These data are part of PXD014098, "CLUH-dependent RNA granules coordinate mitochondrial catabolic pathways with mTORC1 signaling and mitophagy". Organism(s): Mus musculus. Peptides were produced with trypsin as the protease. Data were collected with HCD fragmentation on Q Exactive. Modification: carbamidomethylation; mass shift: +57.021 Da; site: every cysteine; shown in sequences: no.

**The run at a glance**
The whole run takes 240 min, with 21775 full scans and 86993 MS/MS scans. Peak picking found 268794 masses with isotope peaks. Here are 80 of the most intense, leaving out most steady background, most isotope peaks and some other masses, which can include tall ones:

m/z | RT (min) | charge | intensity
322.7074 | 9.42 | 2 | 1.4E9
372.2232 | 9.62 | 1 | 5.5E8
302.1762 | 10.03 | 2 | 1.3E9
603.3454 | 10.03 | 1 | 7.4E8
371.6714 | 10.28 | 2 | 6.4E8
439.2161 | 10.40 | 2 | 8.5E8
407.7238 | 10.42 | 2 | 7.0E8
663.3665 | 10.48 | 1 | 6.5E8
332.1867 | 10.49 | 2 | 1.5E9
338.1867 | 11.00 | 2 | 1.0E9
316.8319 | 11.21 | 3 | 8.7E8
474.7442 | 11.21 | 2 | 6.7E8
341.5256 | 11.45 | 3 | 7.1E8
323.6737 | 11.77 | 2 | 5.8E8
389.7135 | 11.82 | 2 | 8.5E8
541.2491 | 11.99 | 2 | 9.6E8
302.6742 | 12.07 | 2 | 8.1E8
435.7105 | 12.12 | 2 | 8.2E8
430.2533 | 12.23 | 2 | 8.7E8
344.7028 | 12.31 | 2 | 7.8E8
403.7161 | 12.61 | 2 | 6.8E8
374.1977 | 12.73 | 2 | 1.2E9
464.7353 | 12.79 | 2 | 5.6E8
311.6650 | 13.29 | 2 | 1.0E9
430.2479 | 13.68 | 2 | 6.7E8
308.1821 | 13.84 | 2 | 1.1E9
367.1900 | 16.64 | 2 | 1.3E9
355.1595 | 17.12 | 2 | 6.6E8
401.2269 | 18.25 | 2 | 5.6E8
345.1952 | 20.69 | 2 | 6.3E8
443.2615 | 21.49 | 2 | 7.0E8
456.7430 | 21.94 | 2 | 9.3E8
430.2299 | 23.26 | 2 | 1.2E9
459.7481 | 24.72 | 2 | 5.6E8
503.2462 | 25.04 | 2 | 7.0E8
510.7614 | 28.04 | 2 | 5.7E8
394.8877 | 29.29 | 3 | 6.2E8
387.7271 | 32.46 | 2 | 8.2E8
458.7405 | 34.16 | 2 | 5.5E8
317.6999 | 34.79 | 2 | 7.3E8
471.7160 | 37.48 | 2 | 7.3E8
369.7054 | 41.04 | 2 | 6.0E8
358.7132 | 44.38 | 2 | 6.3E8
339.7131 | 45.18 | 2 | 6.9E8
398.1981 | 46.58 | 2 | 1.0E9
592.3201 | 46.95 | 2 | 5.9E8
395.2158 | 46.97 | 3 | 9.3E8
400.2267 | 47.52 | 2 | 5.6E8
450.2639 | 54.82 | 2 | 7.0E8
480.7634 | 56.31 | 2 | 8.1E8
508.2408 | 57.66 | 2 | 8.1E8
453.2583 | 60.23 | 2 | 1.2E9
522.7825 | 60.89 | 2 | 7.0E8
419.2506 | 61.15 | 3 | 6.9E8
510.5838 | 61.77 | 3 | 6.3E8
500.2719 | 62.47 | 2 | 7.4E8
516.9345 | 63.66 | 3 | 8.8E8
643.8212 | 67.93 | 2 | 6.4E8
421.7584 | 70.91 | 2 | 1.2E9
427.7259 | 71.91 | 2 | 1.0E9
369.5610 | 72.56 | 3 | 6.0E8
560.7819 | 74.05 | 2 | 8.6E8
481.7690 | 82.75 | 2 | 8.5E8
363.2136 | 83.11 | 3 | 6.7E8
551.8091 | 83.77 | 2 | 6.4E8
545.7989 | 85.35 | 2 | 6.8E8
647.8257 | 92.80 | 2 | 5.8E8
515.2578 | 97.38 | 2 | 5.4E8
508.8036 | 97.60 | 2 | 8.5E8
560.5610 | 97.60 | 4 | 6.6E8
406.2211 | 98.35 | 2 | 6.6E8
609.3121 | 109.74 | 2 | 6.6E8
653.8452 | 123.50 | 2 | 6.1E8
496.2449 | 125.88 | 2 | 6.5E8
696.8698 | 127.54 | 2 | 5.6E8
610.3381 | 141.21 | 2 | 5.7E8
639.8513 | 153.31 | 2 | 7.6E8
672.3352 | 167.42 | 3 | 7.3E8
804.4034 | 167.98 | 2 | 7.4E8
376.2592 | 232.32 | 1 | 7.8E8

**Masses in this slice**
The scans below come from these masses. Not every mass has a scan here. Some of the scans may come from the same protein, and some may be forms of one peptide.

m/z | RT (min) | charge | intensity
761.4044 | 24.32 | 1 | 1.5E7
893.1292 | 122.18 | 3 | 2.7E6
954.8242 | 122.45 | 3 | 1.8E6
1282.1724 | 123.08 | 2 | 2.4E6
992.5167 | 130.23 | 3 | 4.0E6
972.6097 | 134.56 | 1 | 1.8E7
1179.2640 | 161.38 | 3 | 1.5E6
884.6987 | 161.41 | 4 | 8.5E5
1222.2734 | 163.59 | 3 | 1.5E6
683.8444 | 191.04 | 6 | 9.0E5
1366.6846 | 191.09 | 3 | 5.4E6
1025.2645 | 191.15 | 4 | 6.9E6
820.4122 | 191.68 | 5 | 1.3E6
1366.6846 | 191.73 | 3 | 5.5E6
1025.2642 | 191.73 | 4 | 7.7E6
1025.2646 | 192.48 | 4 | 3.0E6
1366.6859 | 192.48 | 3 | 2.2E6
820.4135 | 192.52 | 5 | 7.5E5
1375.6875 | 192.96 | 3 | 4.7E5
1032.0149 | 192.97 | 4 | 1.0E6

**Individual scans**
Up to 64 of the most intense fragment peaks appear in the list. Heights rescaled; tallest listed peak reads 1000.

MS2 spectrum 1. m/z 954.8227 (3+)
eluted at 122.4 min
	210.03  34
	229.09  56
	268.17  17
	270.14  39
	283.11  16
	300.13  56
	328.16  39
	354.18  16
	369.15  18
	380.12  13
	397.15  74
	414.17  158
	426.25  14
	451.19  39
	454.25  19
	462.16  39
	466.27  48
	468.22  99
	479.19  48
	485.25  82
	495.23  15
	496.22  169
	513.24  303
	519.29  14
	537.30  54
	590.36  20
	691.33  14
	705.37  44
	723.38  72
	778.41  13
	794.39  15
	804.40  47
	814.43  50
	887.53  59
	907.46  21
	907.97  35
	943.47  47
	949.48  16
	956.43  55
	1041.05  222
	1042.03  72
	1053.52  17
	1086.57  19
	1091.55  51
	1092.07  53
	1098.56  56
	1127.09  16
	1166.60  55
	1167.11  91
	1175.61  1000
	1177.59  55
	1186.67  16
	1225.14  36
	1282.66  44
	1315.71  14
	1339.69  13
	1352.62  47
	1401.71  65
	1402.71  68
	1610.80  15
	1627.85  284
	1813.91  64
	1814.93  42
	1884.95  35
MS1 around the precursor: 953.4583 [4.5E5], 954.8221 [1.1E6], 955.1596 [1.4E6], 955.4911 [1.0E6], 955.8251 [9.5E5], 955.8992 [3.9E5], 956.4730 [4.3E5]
Ions assigned: y5 at 590.36, y8 at 887.53, y11 at 1186.67, y12 at 1315.71, y15 at 1627.85, y15 2+ at 814.43, y16 at 1813.91, y16 2+ at 907.46, y17 at 1884.95, y19 2+ at 1041.05, y20 2+ at 1091.55, y21 2+ at 1127.09, y22 2+ at 1175.61, y23 2+ at 1225.14, b3 at 300.13, b4 at 414.17, b5 at 513.24, y15-NH3 at 1610.80, y22-H2O 2+ at 1166.60, y22-NH3 2+ at 1167.11, b3-NH3 at 283.11, b4-NH3 at 397.15, b5-H2O at 495.23, b5-NH3 at 496.22, b14-H2O at 1401.71, a5 at 485.25, int NN at 229.09, int VPA at 268.17, int PAT at 270.14, int NNV at 328.16, int PVAW at 454.25, int PATPV at 466.27, int PATPVA at 537.30, b14-H2O M+1 at 1402.71
Top candidate: NANNVPATPVAWPSQEGQNPSLSSIRK (0.99)

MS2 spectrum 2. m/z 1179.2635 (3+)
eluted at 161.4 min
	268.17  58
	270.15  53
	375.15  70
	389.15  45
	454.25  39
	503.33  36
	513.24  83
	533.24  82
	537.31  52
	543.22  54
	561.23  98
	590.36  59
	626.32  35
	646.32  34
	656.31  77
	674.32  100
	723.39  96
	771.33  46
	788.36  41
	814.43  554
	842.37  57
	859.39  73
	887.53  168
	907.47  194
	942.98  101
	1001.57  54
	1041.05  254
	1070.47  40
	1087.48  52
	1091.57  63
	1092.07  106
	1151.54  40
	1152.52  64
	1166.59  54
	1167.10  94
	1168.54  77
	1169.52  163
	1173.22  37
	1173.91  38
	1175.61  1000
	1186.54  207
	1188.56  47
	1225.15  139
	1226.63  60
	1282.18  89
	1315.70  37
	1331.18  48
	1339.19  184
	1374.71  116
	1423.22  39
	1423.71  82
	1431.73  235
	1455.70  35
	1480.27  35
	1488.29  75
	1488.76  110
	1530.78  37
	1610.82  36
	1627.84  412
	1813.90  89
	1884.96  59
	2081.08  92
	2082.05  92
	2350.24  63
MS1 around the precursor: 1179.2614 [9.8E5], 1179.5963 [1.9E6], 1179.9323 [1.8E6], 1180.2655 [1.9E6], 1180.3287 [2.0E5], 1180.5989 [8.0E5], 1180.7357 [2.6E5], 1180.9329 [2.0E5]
Relative to scan 1, the neutral mass is about 673.32 Da heavier. Shared peaks include that scan's y15 2+, y16, y16 2+, y17, y19 2+, y20 2+, y22 2+ and y23 2+. Shifted by that mass: that scan's b4 to 1087.48 (b10 here), b5 to 1186.54 (b11 here).
Ions assigned: y4 at 503.33, y5 at 590.36, y8 at 887.53, y9 at 1001.57, y12 at 1315.70, y14 at 1530.78, y15 at 1627.84, y15 2+ at 814.43, y16 at 1813.90, y16 2+ at 907.47, y17 at 1884.96, y17 2+ at 942.98, y19 at 2081.08, y19 2+ at 1041.05, y20 2+ at 1091.57, y22 at 2350.24, y22 2+ at 1175.61, y23 2+ at 1225.15, y24 2+ at 1282.18, y25 2+ at 1339.19, y26 2+ at 1374.71, y27 2+ at 1431.73, y28 2+ at 1488.29, b4 at 375.15, b5 at 561.23, b6 at 674.32, b7 at 788.36, b8 at 859.39, b10 at 1087.48, b11 at 1186.54, b14 at 1455.70, y15-NH3 at 1610.82, y22-H2O 2+ at 1166.59, y22-NH3 2+ at 1167.10, y27-NH3 2+ at 1423.22, b5-H2O at 543.22, b6-H2O at 656.31, b7-NH3 at 771.33, b8-NH3 at 842.37, b10-NH3 at 1070.47, b11-H2O at 1168.54, b11-NH3 at 1169.52, a5 at 533.24, a6 at 646.32, int VPA at 268.17, int PAT at 270.15, int SDW at 389.15, int PVAW at 454.25, int PATPVA at 537.31, y20 2+ M+1 at 1092.07
Top candidate: ATSDWLNANNVPATPVAWPSQEGQNPSLSSIRK (0.99)

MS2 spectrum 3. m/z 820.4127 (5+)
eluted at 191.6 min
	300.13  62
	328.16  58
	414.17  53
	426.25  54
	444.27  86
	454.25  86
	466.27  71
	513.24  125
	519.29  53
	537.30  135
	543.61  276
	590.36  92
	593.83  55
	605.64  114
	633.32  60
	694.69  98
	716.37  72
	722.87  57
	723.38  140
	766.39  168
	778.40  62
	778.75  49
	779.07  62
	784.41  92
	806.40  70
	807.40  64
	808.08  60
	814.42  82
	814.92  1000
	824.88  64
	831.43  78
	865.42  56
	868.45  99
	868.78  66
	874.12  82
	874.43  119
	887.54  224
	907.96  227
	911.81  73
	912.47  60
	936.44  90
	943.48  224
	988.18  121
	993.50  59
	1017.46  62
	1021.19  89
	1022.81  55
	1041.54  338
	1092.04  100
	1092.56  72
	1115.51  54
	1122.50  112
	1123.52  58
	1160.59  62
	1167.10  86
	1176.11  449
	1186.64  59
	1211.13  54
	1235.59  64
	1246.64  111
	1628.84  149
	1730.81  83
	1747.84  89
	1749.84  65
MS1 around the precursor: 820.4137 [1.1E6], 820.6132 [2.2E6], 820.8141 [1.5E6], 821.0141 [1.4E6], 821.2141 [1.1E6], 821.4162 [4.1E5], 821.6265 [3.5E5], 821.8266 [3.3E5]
Compared with scan 1, this peptide measures about 1235.58 Da heavier. Recurring here: that scan's y5, y8 and y11.
Ions assigned: y5 at 590.36, y8 at 887.54, y8 2+ at 444.27, y11 at 1186.64, y11 2+ at 593.83, y13 2+ at 722.87, y14 2+ at 766.39, y15 at 1628.84, y15 2+ at 814.92, y15 3+ at 543.61, y16 2+ at 907.96, y16 3+ at 605.64, y17 2+ at 943.48, y19 2+ at 1041.54, y19 3+ at 694.69, y20 2+ at 1092.04, y22 2+ at 1176.11, y22 3+ at 784.41, b6 at 633.32, b9 at 936.44, b10 at 1122.50, b11 at 1235.59, b16 at 1747.84, y15-NH3 2+ at 806.40, y22-H2O 2+ at 1167.10, b7-H2O at 716.37, b16-NH3 at 1730.81, int NAN at 300.13, int NNV at 328.16, int NANN at 414.17, int PVAW at 454.25, int PATPV at 466.27, int PATPVA at 537.30
Top candidate: LFATEATSDWLNANNVPATPVAWPSQ[Deamidated]EGQNPSLSSIRK (0.85)

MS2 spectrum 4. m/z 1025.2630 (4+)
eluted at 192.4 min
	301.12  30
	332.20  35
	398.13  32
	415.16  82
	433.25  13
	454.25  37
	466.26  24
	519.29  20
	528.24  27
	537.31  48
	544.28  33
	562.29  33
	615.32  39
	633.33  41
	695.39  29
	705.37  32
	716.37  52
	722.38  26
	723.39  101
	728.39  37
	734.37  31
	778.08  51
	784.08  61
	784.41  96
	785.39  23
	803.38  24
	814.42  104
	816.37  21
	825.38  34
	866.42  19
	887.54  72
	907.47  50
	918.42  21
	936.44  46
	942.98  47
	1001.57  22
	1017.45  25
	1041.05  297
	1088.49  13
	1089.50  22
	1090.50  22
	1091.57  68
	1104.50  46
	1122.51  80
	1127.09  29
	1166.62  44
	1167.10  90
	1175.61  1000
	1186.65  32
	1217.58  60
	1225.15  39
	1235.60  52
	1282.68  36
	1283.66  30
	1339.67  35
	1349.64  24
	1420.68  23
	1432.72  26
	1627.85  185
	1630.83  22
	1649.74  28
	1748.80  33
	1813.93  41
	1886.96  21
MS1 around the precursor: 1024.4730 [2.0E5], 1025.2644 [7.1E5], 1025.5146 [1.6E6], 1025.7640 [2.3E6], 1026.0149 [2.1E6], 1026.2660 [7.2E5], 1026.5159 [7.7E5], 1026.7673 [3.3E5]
Same neutral mass as scan 3, at another charge. A modification may sit on another residue here, which would move the fragments between the two sites. The peaks in common include that scan's b6, b9, b10, b11, y8 and y11.
Ions assigned: y8 at 887.54, y9 at 1001.57, y11 at 1186.65, y13 2+ at 722.38, y15 at 1627.85, y15 2+ at 814.42, y16 at 1813.93, y16 2+ at 907.47, y17 2+ at 942.98, y19 2+ at 1041.05, y20 2+ at 1091.57, y21 2+ at 1127.09, y22 2+ at 1175.61, y22 3+ at 784.08, y23 2+ at 1225.15, y24 2+ at 1282.68, y25 2+ at 1339.67, b3 at 332.20, b4 at 433.25, b5 at 562.29, b6 at 633.33, b7 at 734.37, b9 at 936.44, b10 at 1122.51, b11 at 1235.60, b12 at 1349.64, b13 at 1420.68, b15 at 1649.74, b16 at 1748.80, y22-H2O 2+ at 1166.62, y22-NH3 2+ at 1167.10, y30-NH3 2+ at 1630.83, b5-H2O at 544.28, b6-H2O at 615.32, b7-H2O at 716.37, b9-H2O at 918.42, b10-H2O at 1104.50, b11-H2O at 1217.58, int ANN[Deamidated] at 301.12, int NANN[Deamidated] at 415.16, int PVAW at 454.25, int PATPV at 466.26, int PATPVA at 537.31, y22 3+ M+1 at 784.41
Top candidate: LFATEATSDWLNANN[Deamidated]VPATPVAWPSQEGQNPSLSSIRK (0.70); or LFATEATSDWLNAN[Deamidated]NVPATPVAWPSQEGQNPSLSSIRK (0.25)

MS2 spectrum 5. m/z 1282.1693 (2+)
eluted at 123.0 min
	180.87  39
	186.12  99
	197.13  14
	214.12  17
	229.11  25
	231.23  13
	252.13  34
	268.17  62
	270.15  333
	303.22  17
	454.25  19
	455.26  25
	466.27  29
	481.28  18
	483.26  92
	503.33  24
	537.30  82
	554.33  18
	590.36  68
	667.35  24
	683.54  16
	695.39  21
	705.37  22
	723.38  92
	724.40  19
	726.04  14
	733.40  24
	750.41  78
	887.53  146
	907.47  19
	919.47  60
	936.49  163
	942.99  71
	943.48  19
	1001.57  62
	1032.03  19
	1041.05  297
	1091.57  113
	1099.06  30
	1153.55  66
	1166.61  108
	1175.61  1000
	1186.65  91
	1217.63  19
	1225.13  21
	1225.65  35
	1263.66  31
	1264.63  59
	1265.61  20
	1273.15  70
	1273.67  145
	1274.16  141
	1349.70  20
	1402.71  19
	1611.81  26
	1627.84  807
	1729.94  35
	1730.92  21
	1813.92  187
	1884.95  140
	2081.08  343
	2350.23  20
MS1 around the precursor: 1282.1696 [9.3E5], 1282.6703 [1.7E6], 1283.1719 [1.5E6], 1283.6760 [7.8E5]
Compared with scan 1, the neutral mass is about 299.12 Da lighter. The peaks in common include that scan's y11, y15, y16, y16 2+, y17, y19 2+, y20 2+ and y22 2+. Shifted by that mass: that scan's b5 to 214.12 (b2 here).
Ions assigned: y2 at 303.22, y4 at 503.33, y5 at 590.36, y8 at 887.53, y9 at 1001.57, y11 at 1186.65, y15 at 1627.84, y16 at 1813.92, y16 2+ at 907.47, y17 at 1884.95, y17 2+ at 942.99, y19 at 2081.08, y19 2+ at 1041.05, y20 2+ at 1091.57, y22 at 2350.23, y22 2+ at 1175.61, b2 at 214.12, b5 at 483.26, b8 at 750.41, b9 at 936.49, y19-H2O 2+ at 1032.03, y22-H2O 2+ at 1166.61, b9-NH3 at 919.47, a2 at 186.12, a5 at 455.26, p-H2O 2+ at 1273.15, int VP at 197.13, int PAT-H2O at 252.13, int VPA at 268.17, int PAT at 270.15, int PVAW at 454.25, int PATPV at 466.27, int PATPVA at 537.30
Top candidate: NVPATPVAWPSQEGQNPSLSSIRK (0.99)

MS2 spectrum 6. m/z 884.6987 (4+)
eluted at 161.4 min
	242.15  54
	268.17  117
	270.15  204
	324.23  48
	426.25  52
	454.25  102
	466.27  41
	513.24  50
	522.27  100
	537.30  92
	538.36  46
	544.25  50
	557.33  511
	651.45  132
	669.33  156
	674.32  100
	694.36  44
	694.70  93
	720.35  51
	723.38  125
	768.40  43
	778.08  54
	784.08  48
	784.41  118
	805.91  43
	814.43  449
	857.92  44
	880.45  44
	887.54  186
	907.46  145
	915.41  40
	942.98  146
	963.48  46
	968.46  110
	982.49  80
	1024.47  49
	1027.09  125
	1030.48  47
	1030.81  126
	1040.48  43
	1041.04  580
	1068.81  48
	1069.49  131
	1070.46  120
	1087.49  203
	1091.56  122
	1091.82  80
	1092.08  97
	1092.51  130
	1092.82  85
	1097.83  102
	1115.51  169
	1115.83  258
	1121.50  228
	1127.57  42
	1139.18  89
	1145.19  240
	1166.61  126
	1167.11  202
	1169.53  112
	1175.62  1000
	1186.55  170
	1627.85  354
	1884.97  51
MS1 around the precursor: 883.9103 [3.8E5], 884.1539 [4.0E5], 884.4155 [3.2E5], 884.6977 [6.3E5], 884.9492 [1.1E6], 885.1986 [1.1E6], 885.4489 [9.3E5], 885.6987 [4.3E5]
The same neutral mass as scan 2, at another charge and at about the same time. Recurring here: that scan's y15, y15 2+, y16 2+, y17, y17 2+, y19 2+, y20 2+ and y22 2+.
Ions assigned: y8 at 887.54, y15 at 1627.85, y15 2+ at 814.43, y16 2+ at 907.46, y17 at 1884.97, y17 2+ at 942.98, y19 2+ at 1041.04, y19 3+ at 694.36, y20 2+ at 1091.56, y22 2+ at 1175.62, y22 3+ at 784.08, b6 at 674.32, b10 at 1087.49, b11 at 1186.55, y15-NH3 2+ at 805.91, y22-H2O 2+ at 1166.61, y22-NH3 2+ at 1167.11, b10-H2O at 1069.49, b10-NH3 at 1070.46, b11-NH3 at 1169.53, p-NH3 4+ at 880.45, int VPA at 268.17, int PAT at 270.15, int PVAW at 454.25, int PATPVA at 537.30, y19 3+ M+1 at 694.70, y22 3+ M+1 at 784.41
Top candidate: ATSDWLNANNVPATPVAWPSQEGQNPSLSSIRK (0.90)

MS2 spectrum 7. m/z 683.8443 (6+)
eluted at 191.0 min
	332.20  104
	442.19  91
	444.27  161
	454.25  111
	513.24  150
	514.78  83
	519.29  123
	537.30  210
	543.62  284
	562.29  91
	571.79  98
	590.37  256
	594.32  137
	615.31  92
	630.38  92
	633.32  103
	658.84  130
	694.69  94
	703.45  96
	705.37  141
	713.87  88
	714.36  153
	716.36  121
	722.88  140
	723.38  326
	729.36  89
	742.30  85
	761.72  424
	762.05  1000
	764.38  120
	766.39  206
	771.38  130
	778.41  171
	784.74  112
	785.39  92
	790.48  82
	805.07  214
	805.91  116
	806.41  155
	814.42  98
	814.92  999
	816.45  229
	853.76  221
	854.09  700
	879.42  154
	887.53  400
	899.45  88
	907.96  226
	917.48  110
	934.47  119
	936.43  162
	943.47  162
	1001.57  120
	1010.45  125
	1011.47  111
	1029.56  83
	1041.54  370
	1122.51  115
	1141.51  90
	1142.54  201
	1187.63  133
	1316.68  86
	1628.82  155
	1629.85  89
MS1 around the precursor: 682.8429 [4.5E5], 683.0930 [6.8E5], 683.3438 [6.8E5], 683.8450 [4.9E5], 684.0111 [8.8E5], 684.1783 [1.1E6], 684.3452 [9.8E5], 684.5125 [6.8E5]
Same neutral mass as scan 3, in a different charge state. A modification may sit on another residue here, which would move the fragments between the two sites. Recurring here: that scan's y14 2+, y15, y15 2+, y15 3+, y16 2+, y17 2+, y19 2+ and y19 3+.
Ions assigned: y5 at 590.37, y6 at 703.45, y7 at 790.48, y8 at 887.53, y8 2+ at 444.27, y9 at 1001.57, y11 at 1187.63, y11 2+ at 594.32, y12 at 1316.68, y12 2+ at 658.84, y13 2+ at 722.88, y14 2+ at 766.39, y15 at 1628.82, y15 2+ at 814.92, y15 3+ at 543.62, y16 2+ at 907.96, y17 2+ at 943.47, y19 2+ at 1041.54, y19 3+ at 694.69, b3 at 332.20, b5 at 562.29, b6 at 633.32, b9 at 936.43, b10 at 1122.51, y13-H2O 2+ at 713.87, y13-NH3 2+ at 714.36, y15-H2O 2+ at 805.91, y15-NH3 2+ at 806.41, y16-NH3 2+ at 899.45, y17-H2O 2+ at 934.47, b6-H2O at 615.31, b7-H2O at 716.36, int PSQE at 442.19, int PVAW at 454.25, int PATPVA at 537.30
Top candidate: LFATEATSDWLNANNVPATPVAWPSQEGQ[Deamidated]NPSLSSIRK (0.75); or LFATEATSDWLNANNVPATPVAWPSQEGQN[Deamidated]PSLSSIRK (0.10)

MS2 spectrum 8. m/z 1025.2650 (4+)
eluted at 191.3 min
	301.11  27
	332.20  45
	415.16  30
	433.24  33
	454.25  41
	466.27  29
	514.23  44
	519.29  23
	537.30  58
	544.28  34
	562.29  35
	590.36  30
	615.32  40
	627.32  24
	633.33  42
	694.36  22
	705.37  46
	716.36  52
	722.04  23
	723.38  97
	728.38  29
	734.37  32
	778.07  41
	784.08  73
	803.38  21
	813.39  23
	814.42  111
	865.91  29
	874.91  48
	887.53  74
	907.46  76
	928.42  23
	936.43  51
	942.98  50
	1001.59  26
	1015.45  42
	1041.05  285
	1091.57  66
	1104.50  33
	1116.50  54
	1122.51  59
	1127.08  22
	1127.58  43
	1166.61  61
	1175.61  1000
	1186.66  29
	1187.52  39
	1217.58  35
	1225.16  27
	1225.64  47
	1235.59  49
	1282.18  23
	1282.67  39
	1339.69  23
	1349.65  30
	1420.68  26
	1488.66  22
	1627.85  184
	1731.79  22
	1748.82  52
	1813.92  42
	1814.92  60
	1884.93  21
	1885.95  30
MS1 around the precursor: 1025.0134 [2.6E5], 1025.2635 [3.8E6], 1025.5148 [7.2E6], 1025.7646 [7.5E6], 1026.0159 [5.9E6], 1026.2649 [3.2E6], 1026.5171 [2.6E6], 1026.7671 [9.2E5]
The same neutral mass as scan 3, in a different charge state and at about the same time. A modification may sit on another residue here, which would move the fragments between the two sites. Recurring here: that scan's b6, b9, b10, b11, y5, y8 and y11.
Ions assigned: y5 at 590.36, y8 at 887.53, y9 at 1001.59, y11 at 1186.66, y15 at 1627.85, y15 2+ at 814.42, y16 at 1813.92, y16 2+ at 907.46, y17 2+ at 942.98, y19 2+ at 1041.05, y19 3+ at 694.36, y20 2+ at 1091.57, y21 2+ at 1127.08, y22 2+ at 1175.61, y22 3+ at 784.08, y23 2+ at 1225.16, y24 2+ at 1282.18, y25 2+ at 1339.69, b3 at 332.20, b4 at 433.24, b5 at 562.29, b6 at 633.33, b7 at 734.37, b9 at 936.43, b10 at 1122.51, b11 at 1235.59, b12 at 1349.65, b13 at 1420.68, b16 at 1748.82, y22-H2O 2+ at 1166.61, b5-H2O at 544.28, b6-H2O at 615.32, b7-H2O at 716.36, b10-H2O at 1104.50, b11-H2O at 1217.58, b16-NH3 at 1731.79, int NAN[Deamidated] at 301.11, int NAN[Deamidated]N at 415.16, int PVAW at 454.25, int PATPV at 466.27, int PATPVA at 537.30, y21 2+ M+1 at 1127.58, y16 M+1 at 1814.92
Top candidate: LFATEATSDWLNAN[Deamidated]NVPATPVAWPSQEGQNPSLSSIRK (0.50); or LFATEATSDWLNANN[Deamidated]VPATPVAWPSQEGQNPSLSSIRK (0.40)

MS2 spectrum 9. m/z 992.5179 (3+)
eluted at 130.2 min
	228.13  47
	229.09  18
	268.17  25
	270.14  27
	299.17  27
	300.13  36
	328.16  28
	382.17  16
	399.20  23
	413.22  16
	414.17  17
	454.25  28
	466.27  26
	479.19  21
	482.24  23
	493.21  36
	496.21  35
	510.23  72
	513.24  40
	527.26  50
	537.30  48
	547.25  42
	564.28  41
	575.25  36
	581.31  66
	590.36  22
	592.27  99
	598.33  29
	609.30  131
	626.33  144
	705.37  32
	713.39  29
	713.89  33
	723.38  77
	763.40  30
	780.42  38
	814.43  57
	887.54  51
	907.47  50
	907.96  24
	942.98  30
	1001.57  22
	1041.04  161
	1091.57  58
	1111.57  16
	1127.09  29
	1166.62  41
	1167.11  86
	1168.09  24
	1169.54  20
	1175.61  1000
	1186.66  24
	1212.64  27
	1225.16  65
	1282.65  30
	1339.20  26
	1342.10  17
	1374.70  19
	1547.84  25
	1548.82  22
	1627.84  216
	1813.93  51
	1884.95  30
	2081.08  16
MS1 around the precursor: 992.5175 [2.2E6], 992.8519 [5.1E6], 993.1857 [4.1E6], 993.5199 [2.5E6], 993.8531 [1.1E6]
Against scan 1, the neutral mass is about 113.09 Da heavier. The peaks in common include that scan's y15 2+, y16, y16 2+, y17, y19 2+, y21 2+, y22 2+ and y23 2+. Shifted by that mass: scan 1's b3 to 413.22 (b4 here), b4 to 527.26 (b5 here), b5 to 626.33 (b6 here).
Ions assigned: y5 at 590.36, y8 at 887.54, y9 at 1001.57, y11 at 1186.66, y15 at 1627.84, y15 2+ at 814.43, y16 at 1813.93, y16 2+ at 907.47, y17 at 1884.95, y17 2+ at 942.98, y19 at 2081.08, y19 2+ at 1041.04, y21 2+ at 1127.09, y22 2+ at 1175.61, y23 2+ at 1225.16, y25 2+ at 1339.20, y26 2+ at 1374.70, b2 at 228.13, b3 at 299.17, b4 at 413.22, b5 at 527.26, b6 at 626.33, b7 at 723.38, b11 at 1091.57, y13-H2O 2+ at 713.39, y22-H2O 2+ at 1166.62, y22-NH3 2+ at 1167.11, b5-NH3 at 510.23, b6-NH3 at 609.30, b7-H2O at 705.37, a6 at 598.33, int NN at 229.09, int VPA at 268.17, int PAT at 270.14, int NAN at 300.13, int NNV at 328.16, int ANNV at 399.20, int NANN at 414.17, int PVAW at 454.25, int PATPV at 466.27, int PATPVA at 537.30, y13-H2O 2+ M+1 at 713.89
Top candidate: LNANNVPATPVAWPSQEGQNPSLSSIRK (0.99)

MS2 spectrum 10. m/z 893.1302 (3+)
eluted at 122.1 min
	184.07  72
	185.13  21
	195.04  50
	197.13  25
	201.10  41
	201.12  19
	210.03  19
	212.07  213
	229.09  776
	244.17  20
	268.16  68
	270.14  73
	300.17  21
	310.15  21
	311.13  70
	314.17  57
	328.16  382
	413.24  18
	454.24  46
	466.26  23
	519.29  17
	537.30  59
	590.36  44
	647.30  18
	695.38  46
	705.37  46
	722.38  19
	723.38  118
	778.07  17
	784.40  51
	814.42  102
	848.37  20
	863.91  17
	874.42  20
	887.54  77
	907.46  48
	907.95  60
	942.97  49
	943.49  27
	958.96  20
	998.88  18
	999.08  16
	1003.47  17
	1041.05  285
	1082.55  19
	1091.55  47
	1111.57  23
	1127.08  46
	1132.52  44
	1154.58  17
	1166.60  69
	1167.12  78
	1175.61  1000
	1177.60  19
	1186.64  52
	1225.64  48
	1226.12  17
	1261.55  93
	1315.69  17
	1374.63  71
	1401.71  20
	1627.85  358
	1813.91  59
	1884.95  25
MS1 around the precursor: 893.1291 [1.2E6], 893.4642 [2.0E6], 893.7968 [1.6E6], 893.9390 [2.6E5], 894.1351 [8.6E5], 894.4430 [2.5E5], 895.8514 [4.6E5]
Compared with scan 5, the neutral mass is about 114.04 Da heavier. Shared peaks include scan 5's y15, y16, y16 2+, y17, y17 2+, y19 2+, y20 2+ and y22 2+. Shifted by that mass: scan 5's b2 to 328.16 (b3 here).
Ions assigned: y5 at 590.36, y8 at 887.54, y11 at 1186.64, y12 at 1315.69, y13 2+ at 722.38, y15 at 1627.85, y15 2+ at 814.42, y16 at 1813.91, y16 2+ at 907.46, y17 at 1884.95, y17 2+ at 942.97, y19 2+ at 1041.05, y20 2+ at 1091.55, y21 2+ at 1127.08, y22 2+ at 1175.61, b2 at 229.09, b3 at 328.16, y20-H2O 2+ at 1082.55, y22-H2O 2+ at 1166.60, y22-NH3 2+ at 1167.12, b2-NH3 at 212.07, b3-H2O at 310.15, b3-NH3 at 311.13, a2 at 201.10, a3 at 300.17, int VP at 197.13, int SL at 201.12, int VPA at 268.16, int PAT at 270.14, int PVAW at 454.24, int PATPV at 466.26, int PATPVA at 537.30
Top candidate: NNVPATPVAWPSQEGQNPSLSSIRK (0.99)

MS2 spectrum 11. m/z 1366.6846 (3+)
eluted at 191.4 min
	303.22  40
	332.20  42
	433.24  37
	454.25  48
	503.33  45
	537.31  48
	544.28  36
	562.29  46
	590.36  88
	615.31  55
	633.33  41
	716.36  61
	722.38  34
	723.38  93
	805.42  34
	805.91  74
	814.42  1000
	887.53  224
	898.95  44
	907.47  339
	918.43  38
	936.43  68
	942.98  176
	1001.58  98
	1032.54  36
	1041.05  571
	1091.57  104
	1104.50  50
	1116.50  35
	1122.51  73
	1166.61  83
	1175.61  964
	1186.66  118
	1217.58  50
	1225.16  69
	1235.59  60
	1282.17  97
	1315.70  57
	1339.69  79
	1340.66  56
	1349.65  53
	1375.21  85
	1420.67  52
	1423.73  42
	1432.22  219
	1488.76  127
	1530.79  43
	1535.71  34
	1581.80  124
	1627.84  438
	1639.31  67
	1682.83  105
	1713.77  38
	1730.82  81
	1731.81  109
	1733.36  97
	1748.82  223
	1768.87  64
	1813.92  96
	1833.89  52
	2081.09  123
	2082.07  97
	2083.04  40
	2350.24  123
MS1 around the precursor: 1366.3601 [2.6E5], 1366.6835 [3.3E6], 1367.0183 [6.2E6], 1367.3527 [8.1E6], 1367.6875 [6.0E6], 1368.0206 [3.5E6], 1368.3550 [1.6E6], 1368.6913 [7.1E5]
Same neutral mass as scan 3, in a different charge state and at about the same time. A modification may sit on another residue here, which would move the fragments between the two sites. The peaks in common include that scan's b6, b9, b10, b11, y5, y8 and y11.
Ions assigned: y2 at 303.22, y4 at 503.33, y5 at 590.36, y8 at 887.53, y9 at 1001.58, y11 at 1186.66, y12 at 1315.70, y13 2+ at 722.38, y14 at 1530.79, y15 at 1627.84, y15 2+ at 814.42, y16 at 1813.92, y16 2+ at 907.47, y17 2+ at 942.98, y19 at 2081.09, y19 2+ at 1041.05, y20 2+ at 1091.57, y22 at 2350.24, y22 2+ at 1175.61, y23 2+ at 1225.16, y24 2+ at 1282.17, y25 2+ at 1339.69, y26 2+ at 1375.21, y27 2+ at 1432.22, y28 2+ at 1488.76, y29 2+ at 1581.80, y30 2+ at 1639.31, y31 2+ at 1682.83, y32 2+ at 1733.36, y33 2+ at 1768.87, b3 at 332.20, b4 at 433.24, b5 at 562.29, b6 at 633.33, b9 at 936.43, b10 at 1122.51, b11 at 1235.59, b12 at 1349.65, b13 at 1420.67, b14 at 1535.71, b16 at 1748.82, y15-H2O 2+ at 805.42, y15-NH3 2+ at 805.91, y16-NH3 2+ at 898.95, y19-NH3 2+ at 1032.54, y22-H2O 2+ at 1166.61, y27-NH3 2+ at 1423.73, b5-H2O at 544.28, b6-H2O at 615.31, b7-H2O at 716.36, b9-H2O at 918.43, b10-H2O at 1104.50, b11-H2O at 1217.58, b16-H2O at 1730.82, b16-NH3 at 1731.81, int PVAW at 454.25, int PATPVA at 537.31
Top candidate: LFATEATSDWLNAN[Deamidated]NVPATPVAWPSQEGQNPSLSSIRK (0.95); or LFATEATSDWLNANN[Deamidated]VPATPVAWPSQEGQNPSLSSIRK (0.05)

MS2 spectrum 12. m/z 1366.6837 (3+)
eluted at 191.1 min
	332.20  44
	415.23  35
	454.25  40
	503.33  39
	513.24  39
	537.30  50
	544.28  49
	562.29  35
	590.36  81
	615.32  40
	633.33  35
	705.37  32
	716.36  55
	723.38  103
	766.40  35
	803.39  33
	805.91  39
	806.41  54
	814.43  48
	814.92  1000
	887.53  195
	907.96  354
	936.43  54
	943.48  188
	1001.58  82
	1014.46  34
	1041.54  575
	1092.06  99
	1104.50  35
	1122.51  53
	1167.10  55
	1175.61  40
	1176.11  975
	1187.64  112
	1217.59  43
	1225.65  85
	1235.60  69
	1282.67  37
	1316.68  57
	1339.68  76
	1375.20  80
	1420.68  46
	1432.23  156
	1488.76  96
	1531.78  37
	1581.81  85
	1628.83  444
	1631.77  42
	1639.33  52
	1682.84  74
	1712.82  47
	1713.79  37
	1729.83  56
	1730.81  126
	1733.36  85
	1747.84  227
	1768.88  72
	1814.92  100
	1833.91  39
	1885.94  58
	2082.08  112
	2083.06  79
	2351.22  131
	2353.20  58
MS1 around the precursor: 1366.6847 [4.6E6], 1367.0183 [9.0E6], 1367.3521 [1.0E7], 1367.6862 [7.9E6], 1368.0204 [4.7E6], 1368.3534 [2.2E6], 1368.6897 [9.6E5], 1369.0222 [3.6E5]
Same neutral mass as scan 3, at another charge. A modification may sit on another residue here, which would move the fragments between the two sites. Recurring here: that scan's y14 2+, y15, y15 2+, y16 2+, y17 2+, y19 2+, y20 2+ and y22 2+.
Ions assigned: y4 at 503.33, y5 at 590.36, y8 at 887.53, y9 at 1001.58, y11 at 1187.64, y12 at 1316.68, y14 at 1531.78, y14 2+ at 766.40, y15 at 1628.83, y15 2+ at 814.92, y16 at 1814.92, y16 2+ at 907.96, y17 at 1885.94, y17 2+ at 943.48, y19 at 2082.08, y19 2+ at 1041.54, y20 2+ at 1092.06, y22 at 2351.22, y22 2+ at 1176.11, y23 2+ at 1225.65, y24 2+ at 1282.67, y25 2+ at 1339.68, y26 2+ at 1375.20, y27 2+ at 1432.23, y28 2+ at 1488.76, y29 2+ at 1581.81, y30 2+ at 1639.33, y31 2+ at 1682.84, y32 2+ at 1733.36, y33 2+ at 1768.88, b3 at 332.20, b5 at 562.29, b6 at 633.33, b9 at 936.43, b10 at 1122.51, b11 at 1235.60, b13 at 1420.68, b16 at 1747.84, y15-H2O 2+ at 805.91, y15-NH3 2+ at 806.41, y22-H2O 2+ at 1167.10, b4-H2O at 415.23, b5-H2O at 544.28, b6-H2O at 615.32, b7-H2O at 716.36, b8-H2O at 803.39, b10-H2O at 1104.50, b11-H2O at 1217.59, b16-H2O at 1729.83, b16-NH3 at 1730.81, int PVAW at 454.25, int PATPVA at 537.30
Top candidate: LFATEATSDWLNANNVPATPVAWPSQEGQ[Deamidated]NPSLSSIRK (0.90); or LFATEATSDWLNANNVPATPVAWPSQEGQN[Deamidated]PSLSSIRK (0.05)

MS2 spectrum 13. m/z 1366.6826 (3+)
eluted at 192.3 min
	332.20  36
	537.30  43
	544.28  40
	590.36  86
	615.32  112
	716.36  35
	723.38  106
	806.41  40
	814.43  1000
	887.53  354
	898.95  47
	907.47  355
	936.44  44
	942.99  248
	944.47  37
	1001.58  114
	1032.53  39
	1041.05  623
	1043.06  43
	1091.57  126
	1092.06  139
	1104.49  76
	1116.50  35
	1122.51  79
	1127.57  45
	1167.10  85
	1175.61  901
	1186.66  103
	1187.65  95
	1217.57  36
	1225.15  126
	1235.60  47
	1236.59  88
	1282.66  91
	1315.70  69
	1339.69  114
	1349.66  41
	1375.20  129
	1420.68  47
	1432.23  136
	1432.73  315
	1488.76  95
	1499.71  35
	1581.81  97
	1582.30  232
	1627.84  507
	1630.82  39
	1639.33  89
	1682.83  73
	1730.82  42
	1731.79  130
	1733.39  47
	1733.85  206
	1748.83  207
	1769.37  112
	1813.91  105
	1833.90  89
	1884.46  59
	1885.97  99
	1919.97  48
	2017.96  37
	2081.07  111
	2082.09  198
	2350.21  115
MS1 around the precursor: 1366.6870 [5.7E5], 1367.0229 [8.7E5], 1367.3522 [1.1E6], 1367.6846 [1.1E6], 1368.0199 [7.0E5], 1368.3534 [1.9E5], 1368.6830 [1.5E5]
Same neutral mass as scan 3, in a different charge state. A modification may sit on another residue here, which would move the fragments between the two sites. The peaks in common include that scan's b9, b10, b11, y5, y8 and y11.
Ions assigned: y5 at 590.36, y8 at 887.53, y9 at 1001.58, y11 at 1186.66, y12 at 1315.70, y15 at 1627.84, y15 2+ at 814.43, y16 at 1813.91, y16 2+ at 907.47, y17 2+ at 942.99, y19 at 2081.07, y19 2+ at 1041.05, y20 2+ at 1091.57, y22 at 2350.21, y22 2+ at 1175.61, y23 2+ at 1225.15, y24 2+ at 1282.66, y25 2+ at 1339.69, y26 2+ at 1375.20, y27 2+ at 1432.23, y28 2+ at 1488.76, y29 2+ at 1581.81, y30 2+ at 1639.33, y31 2+ at 1682.83, y32 2+ at 1733.39, b3 at 332.20, b9 at 936.44, b10 at 1122.51, b11 at 1235.60, b12 at 1349.66, b13 at 1420.68, b16 at 1748.83, b19 at 2017.96, y16-NH3 2+ at 898.95, y19-NH3 2+ at 1032.53, y22-NH3 2+ at 1167.10, y30-NH3 2+ at 1630.82, b5-H2O at 544.28, b6-H2O at 615.32, b7-H2O at 716.36, b10-H2O at 1104.49, b11-H2O at 1217.57, b16-H2O at 1730.82, b16-NH3 at 1731.79, int PATPVA at 537.30, y27 2+ M+1 at 1432.73, y29 2+ M+1 at 1582.30
Top candidate: LFATEATSDWLNANN[Deamidated]VPATPVAWPSQEGQNPSLSSIRK (0.90); or LFATEATSDWLNAN[Deamidated]NVPATPVAWPSQEGQNPSLSSIRK (0.10)

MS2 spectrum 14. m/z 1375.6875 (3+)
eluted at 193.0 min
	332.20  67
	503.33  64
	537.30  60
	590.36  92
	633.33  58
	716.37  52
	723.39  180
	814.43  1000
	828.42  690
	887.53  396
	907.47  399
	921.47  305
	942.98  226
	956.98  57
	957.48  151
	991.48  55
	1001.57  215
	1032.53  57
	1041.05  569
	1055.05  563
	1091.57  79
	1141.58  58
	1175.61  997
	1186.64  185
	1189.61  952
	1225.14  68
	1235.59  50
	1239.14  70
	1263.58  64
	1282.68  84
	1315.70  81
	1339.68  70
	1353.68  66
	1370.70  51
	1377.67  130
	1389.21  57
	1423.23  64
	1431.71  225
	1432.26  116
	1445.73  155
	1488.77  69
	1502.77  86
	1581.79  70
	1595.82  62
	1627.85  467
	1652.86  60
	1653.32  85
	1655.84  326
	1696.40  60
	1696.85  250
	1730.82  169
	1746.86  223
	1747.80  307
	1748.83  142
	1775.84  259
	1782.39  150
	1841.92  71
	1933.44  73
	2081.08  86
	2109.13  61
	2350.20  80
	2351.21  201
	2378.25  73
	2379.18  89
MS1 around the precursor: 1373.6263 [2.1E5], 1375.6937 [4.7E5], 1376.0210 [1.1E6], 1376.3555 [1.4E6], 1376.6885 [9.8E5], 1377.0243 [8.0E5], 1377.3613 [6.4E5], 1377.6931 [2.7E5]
Ions assigned: nothing assigned
Top candidate: no confident match

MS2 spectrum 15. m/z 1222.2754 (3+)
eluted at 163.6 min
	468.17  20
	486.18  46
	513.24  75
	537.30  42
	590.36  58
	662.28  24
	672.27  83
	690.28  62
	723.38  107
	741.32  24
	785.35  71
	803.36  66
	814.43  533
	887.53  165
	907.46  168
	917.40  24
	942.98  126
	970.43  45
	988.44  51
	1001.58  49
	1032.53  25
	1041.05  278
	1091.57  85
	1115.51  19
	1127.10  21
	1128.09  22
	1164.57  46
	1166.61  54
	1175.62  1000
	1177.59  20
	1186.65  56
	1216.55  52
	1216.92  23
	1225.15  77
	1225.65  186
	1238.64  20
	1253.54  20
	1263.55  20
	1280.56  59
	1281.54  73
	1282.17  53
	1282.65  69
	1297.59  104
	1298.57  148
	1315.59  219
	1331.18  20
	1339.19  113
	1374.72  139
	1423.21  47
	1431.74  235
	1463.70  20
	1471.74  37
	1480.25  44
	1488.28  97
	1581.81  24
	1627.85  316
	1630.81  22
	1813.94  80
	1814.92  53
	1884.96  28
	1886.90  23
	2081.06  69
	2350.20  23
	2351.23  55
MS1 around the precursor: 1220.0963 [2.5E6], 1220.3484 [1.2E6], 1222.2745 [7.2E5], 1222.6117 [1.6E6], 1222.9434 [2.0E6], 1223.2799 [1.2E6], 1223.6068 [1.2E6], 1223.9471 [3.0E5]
Against scan 2, the neutral mass is about 129.04 Da heavier. Shared peaks include scan 2's y22, y22 2+, y23 2+, y24 2+, y25 2+, y26 2+, y27 2+ and y28 2+. Shifted by that mass: scan 2's b5 to 690.28 (b6 here), b6 to 803.36 (b7 here), b7 to 917.40 (b8 here), b8 to 988.44 (b9 here), b11 to 1315.59 (b12 here).
Ions assigned: y5 at 590.36, y8 at 887.53, y9 at 1001.58, y11 at 1186.65, y15 at 1627.85, y15 2+ at 814.43, y16 2+ at 907.46, y17 at 1884.96, y17 2+ at 942.98, y19 at 2081.06, y19 2+ at 1041.05, y20 2+ at 1091.57, y21 2+ at 1127.10, y22 at 2350.20, y22 2+ at 1175.62, y23 2+ at 1225.15, y24 2+ at 1282.17, y25 2+ at 1339.19, y26 2+ at 1374.72, y27 2+ at 1431.74, y28 2+ at 1488.28, b6 at 690.28, b7 at 803.36, b8 at 917.40, b9 at 988.44, b12 at 1315.59, y19-NH3 2+ at 1032.53, y22-H2O 2+ at 1166.61, y27-NH3 2+ at 1423.21, b5-H2O at 486.18, b6-H2O at 672.27, b7-H2O at 785.35, b9-H2O at 970.43, b12-H2O at 1297.59, b12-NH3 at 1298.57, a6 at 662.28, int PATPVA at 537.30, y23 2+ M+1 at 1225.65
Top candidate: EATSDWLNANNVPATPVAWPSQEGQNPSLSSIRK (0.99)

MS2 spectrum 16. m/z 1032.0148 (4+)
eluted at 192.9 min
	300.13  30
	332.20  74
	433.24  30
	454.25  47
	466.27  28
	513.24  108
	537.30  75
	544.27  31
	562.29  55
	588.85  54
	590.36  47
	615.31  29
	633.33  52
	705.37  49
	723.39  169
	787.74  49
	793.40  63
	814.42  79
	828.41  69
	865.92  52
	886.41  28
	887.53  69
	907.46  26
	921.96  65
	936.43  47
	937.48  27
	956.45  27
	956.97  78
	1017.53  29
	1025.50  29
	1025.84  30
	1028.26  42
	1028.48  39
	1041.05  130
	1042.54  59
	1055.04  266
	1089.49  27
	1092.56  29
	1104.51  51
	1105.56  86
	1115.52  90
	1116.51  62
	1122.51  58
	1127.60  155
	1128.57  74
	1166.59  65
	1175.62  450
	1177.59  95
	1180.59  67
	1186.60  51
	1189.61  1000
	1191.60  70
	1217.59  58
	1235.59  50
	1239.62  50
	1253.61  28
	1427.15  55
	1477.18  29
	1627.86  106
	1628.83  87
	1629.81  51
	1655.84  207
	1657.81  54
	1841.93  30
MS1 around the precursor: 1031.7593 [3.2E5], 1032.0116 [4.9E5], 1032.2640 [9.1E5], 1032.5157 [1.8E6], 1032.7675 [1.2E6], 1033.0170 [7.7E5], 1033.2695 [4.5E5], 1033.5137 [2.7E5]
Ions assigned: y5 at 590.36, y8 at 887.53, y15 at 1655.84, y15 2+ at 828.41, y16 at 1841.93, y17 2+ at 956.97, y19 2+ at 1055.04, y20 2+ at 1105.56, y22 2+ at 1189.61, y22 3+ at 793.40, b3 at 332.20, b4 at 433.24, b5 at 562.29, b6 at 633.33, b9 at 936.43, b10 at 1122.51, b11 at 1235.59, b5-H2O at 544.27, b6-H2O at 615.31, b10-H2O at 1104.51, b11-H2O at 1217.59, int NAN at 300.13, int PVAW at 454.25, int PATPV at 466.27, int PATPVA at 537.30
Top candidate: LFATEATSDWLNANNVPATPVAWPS[Formyl]QEGQNPSLSSIRK (0.35)

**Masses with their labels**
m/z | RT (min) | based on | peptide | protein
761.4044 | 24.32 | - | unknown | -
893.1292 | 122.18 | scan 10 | NNVPATPVAWPSQEGQNPSLSSIRK | Cps1
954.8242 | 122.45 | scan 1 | NANNVPATPVAWPSQEGQNPSLSSIRK | Cps1
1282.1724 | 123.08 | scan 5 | NVPATPVAWPSQEGQNPSLSSIRK | Cps1
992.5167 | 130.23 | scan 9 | LNANNVPATPVAWPSQEGQNPSLSSIRK | Cps1
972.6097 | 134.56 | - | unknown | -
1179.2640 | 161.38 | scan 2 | ATSDWLNANNVPATPVAWPSQEGQNPSLSSIRK | Cps1
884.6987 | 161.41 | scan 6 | ATSDWLNANNVPATPVAWPSQEGQNPSLSSIRK | Cps1
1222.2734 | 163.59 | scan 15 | EATSDWLNANNVPATPVAWPSQEGQNPSLSSIRK | Cps1
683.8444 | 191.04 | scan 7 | LFATEATSDWLNANNVPATPVAWPSQEGQ[Deamidated]NPSLSSIRK (site uncertain) | Cps1
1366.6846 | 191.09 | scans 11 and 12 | LFATEATSDWLNAN[Deamidated]NVPATPVAWPSQEGQNPSLSSIRK (site uncertain) | Cps1
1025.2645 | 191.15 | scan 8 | LFATEATSDWLNAN[Deamidated]NVPATPVAWPSQEGQNPSLSSIRK (site uncertain) | Cps1
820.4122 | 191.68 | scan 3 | LFATEATSDWLNANNVPATPVAWPSQ[Deamidated]EGQNPSLSSIRK | Cps1
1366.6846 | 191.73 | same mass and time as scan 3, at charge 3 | LFATEATSDWLNANNVPATPVAWPSQ[Deamidated]EGQNPSLSSIRK | Cps1
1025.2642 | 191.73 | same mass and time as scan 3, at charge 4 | LFATEATSDWLNANNVPATPVAWPSQ[Deamidated]EGQNPSLSSIRK | Cps1
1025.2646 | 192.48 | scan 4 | LFATEATSDWLNANN[Deamidated]VPATPVAWPSQEGQNPSLSSIRK (site uncertain) | Cps1
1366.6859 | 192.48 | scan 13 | LFATEATSDWLNANN[Deamidated]VPATPVAWPSQEGQNPSLSSIRK (site uncertain) | Cps1
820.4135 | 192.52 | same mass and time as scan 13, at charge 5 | LFATEATSDWLNANN[Deamidated]VPATPVAWPSQEGQNPSLSSIRK (site uncertain) | Cps1
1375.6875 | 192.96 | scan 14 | unknown | -
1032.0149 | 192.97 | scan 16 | LFATEATSDWLNANNVPATPVAWPS[Formyl]QEGQNPSLSSIRK (only a guess) | Cps1, if the peptide is right

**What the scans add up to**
- Scans 1, 2, 3, 4, 5, 6, 7, 8, 9, 10, 11, 12, 13 and 15: 7 peptides of Carbamoyl-phosphate synthase [ammonia], mitochondrial (Cps1, Q8C196). These scans cover residues 1388-1425 of its 1500 residues. Scan 16 may belong here too.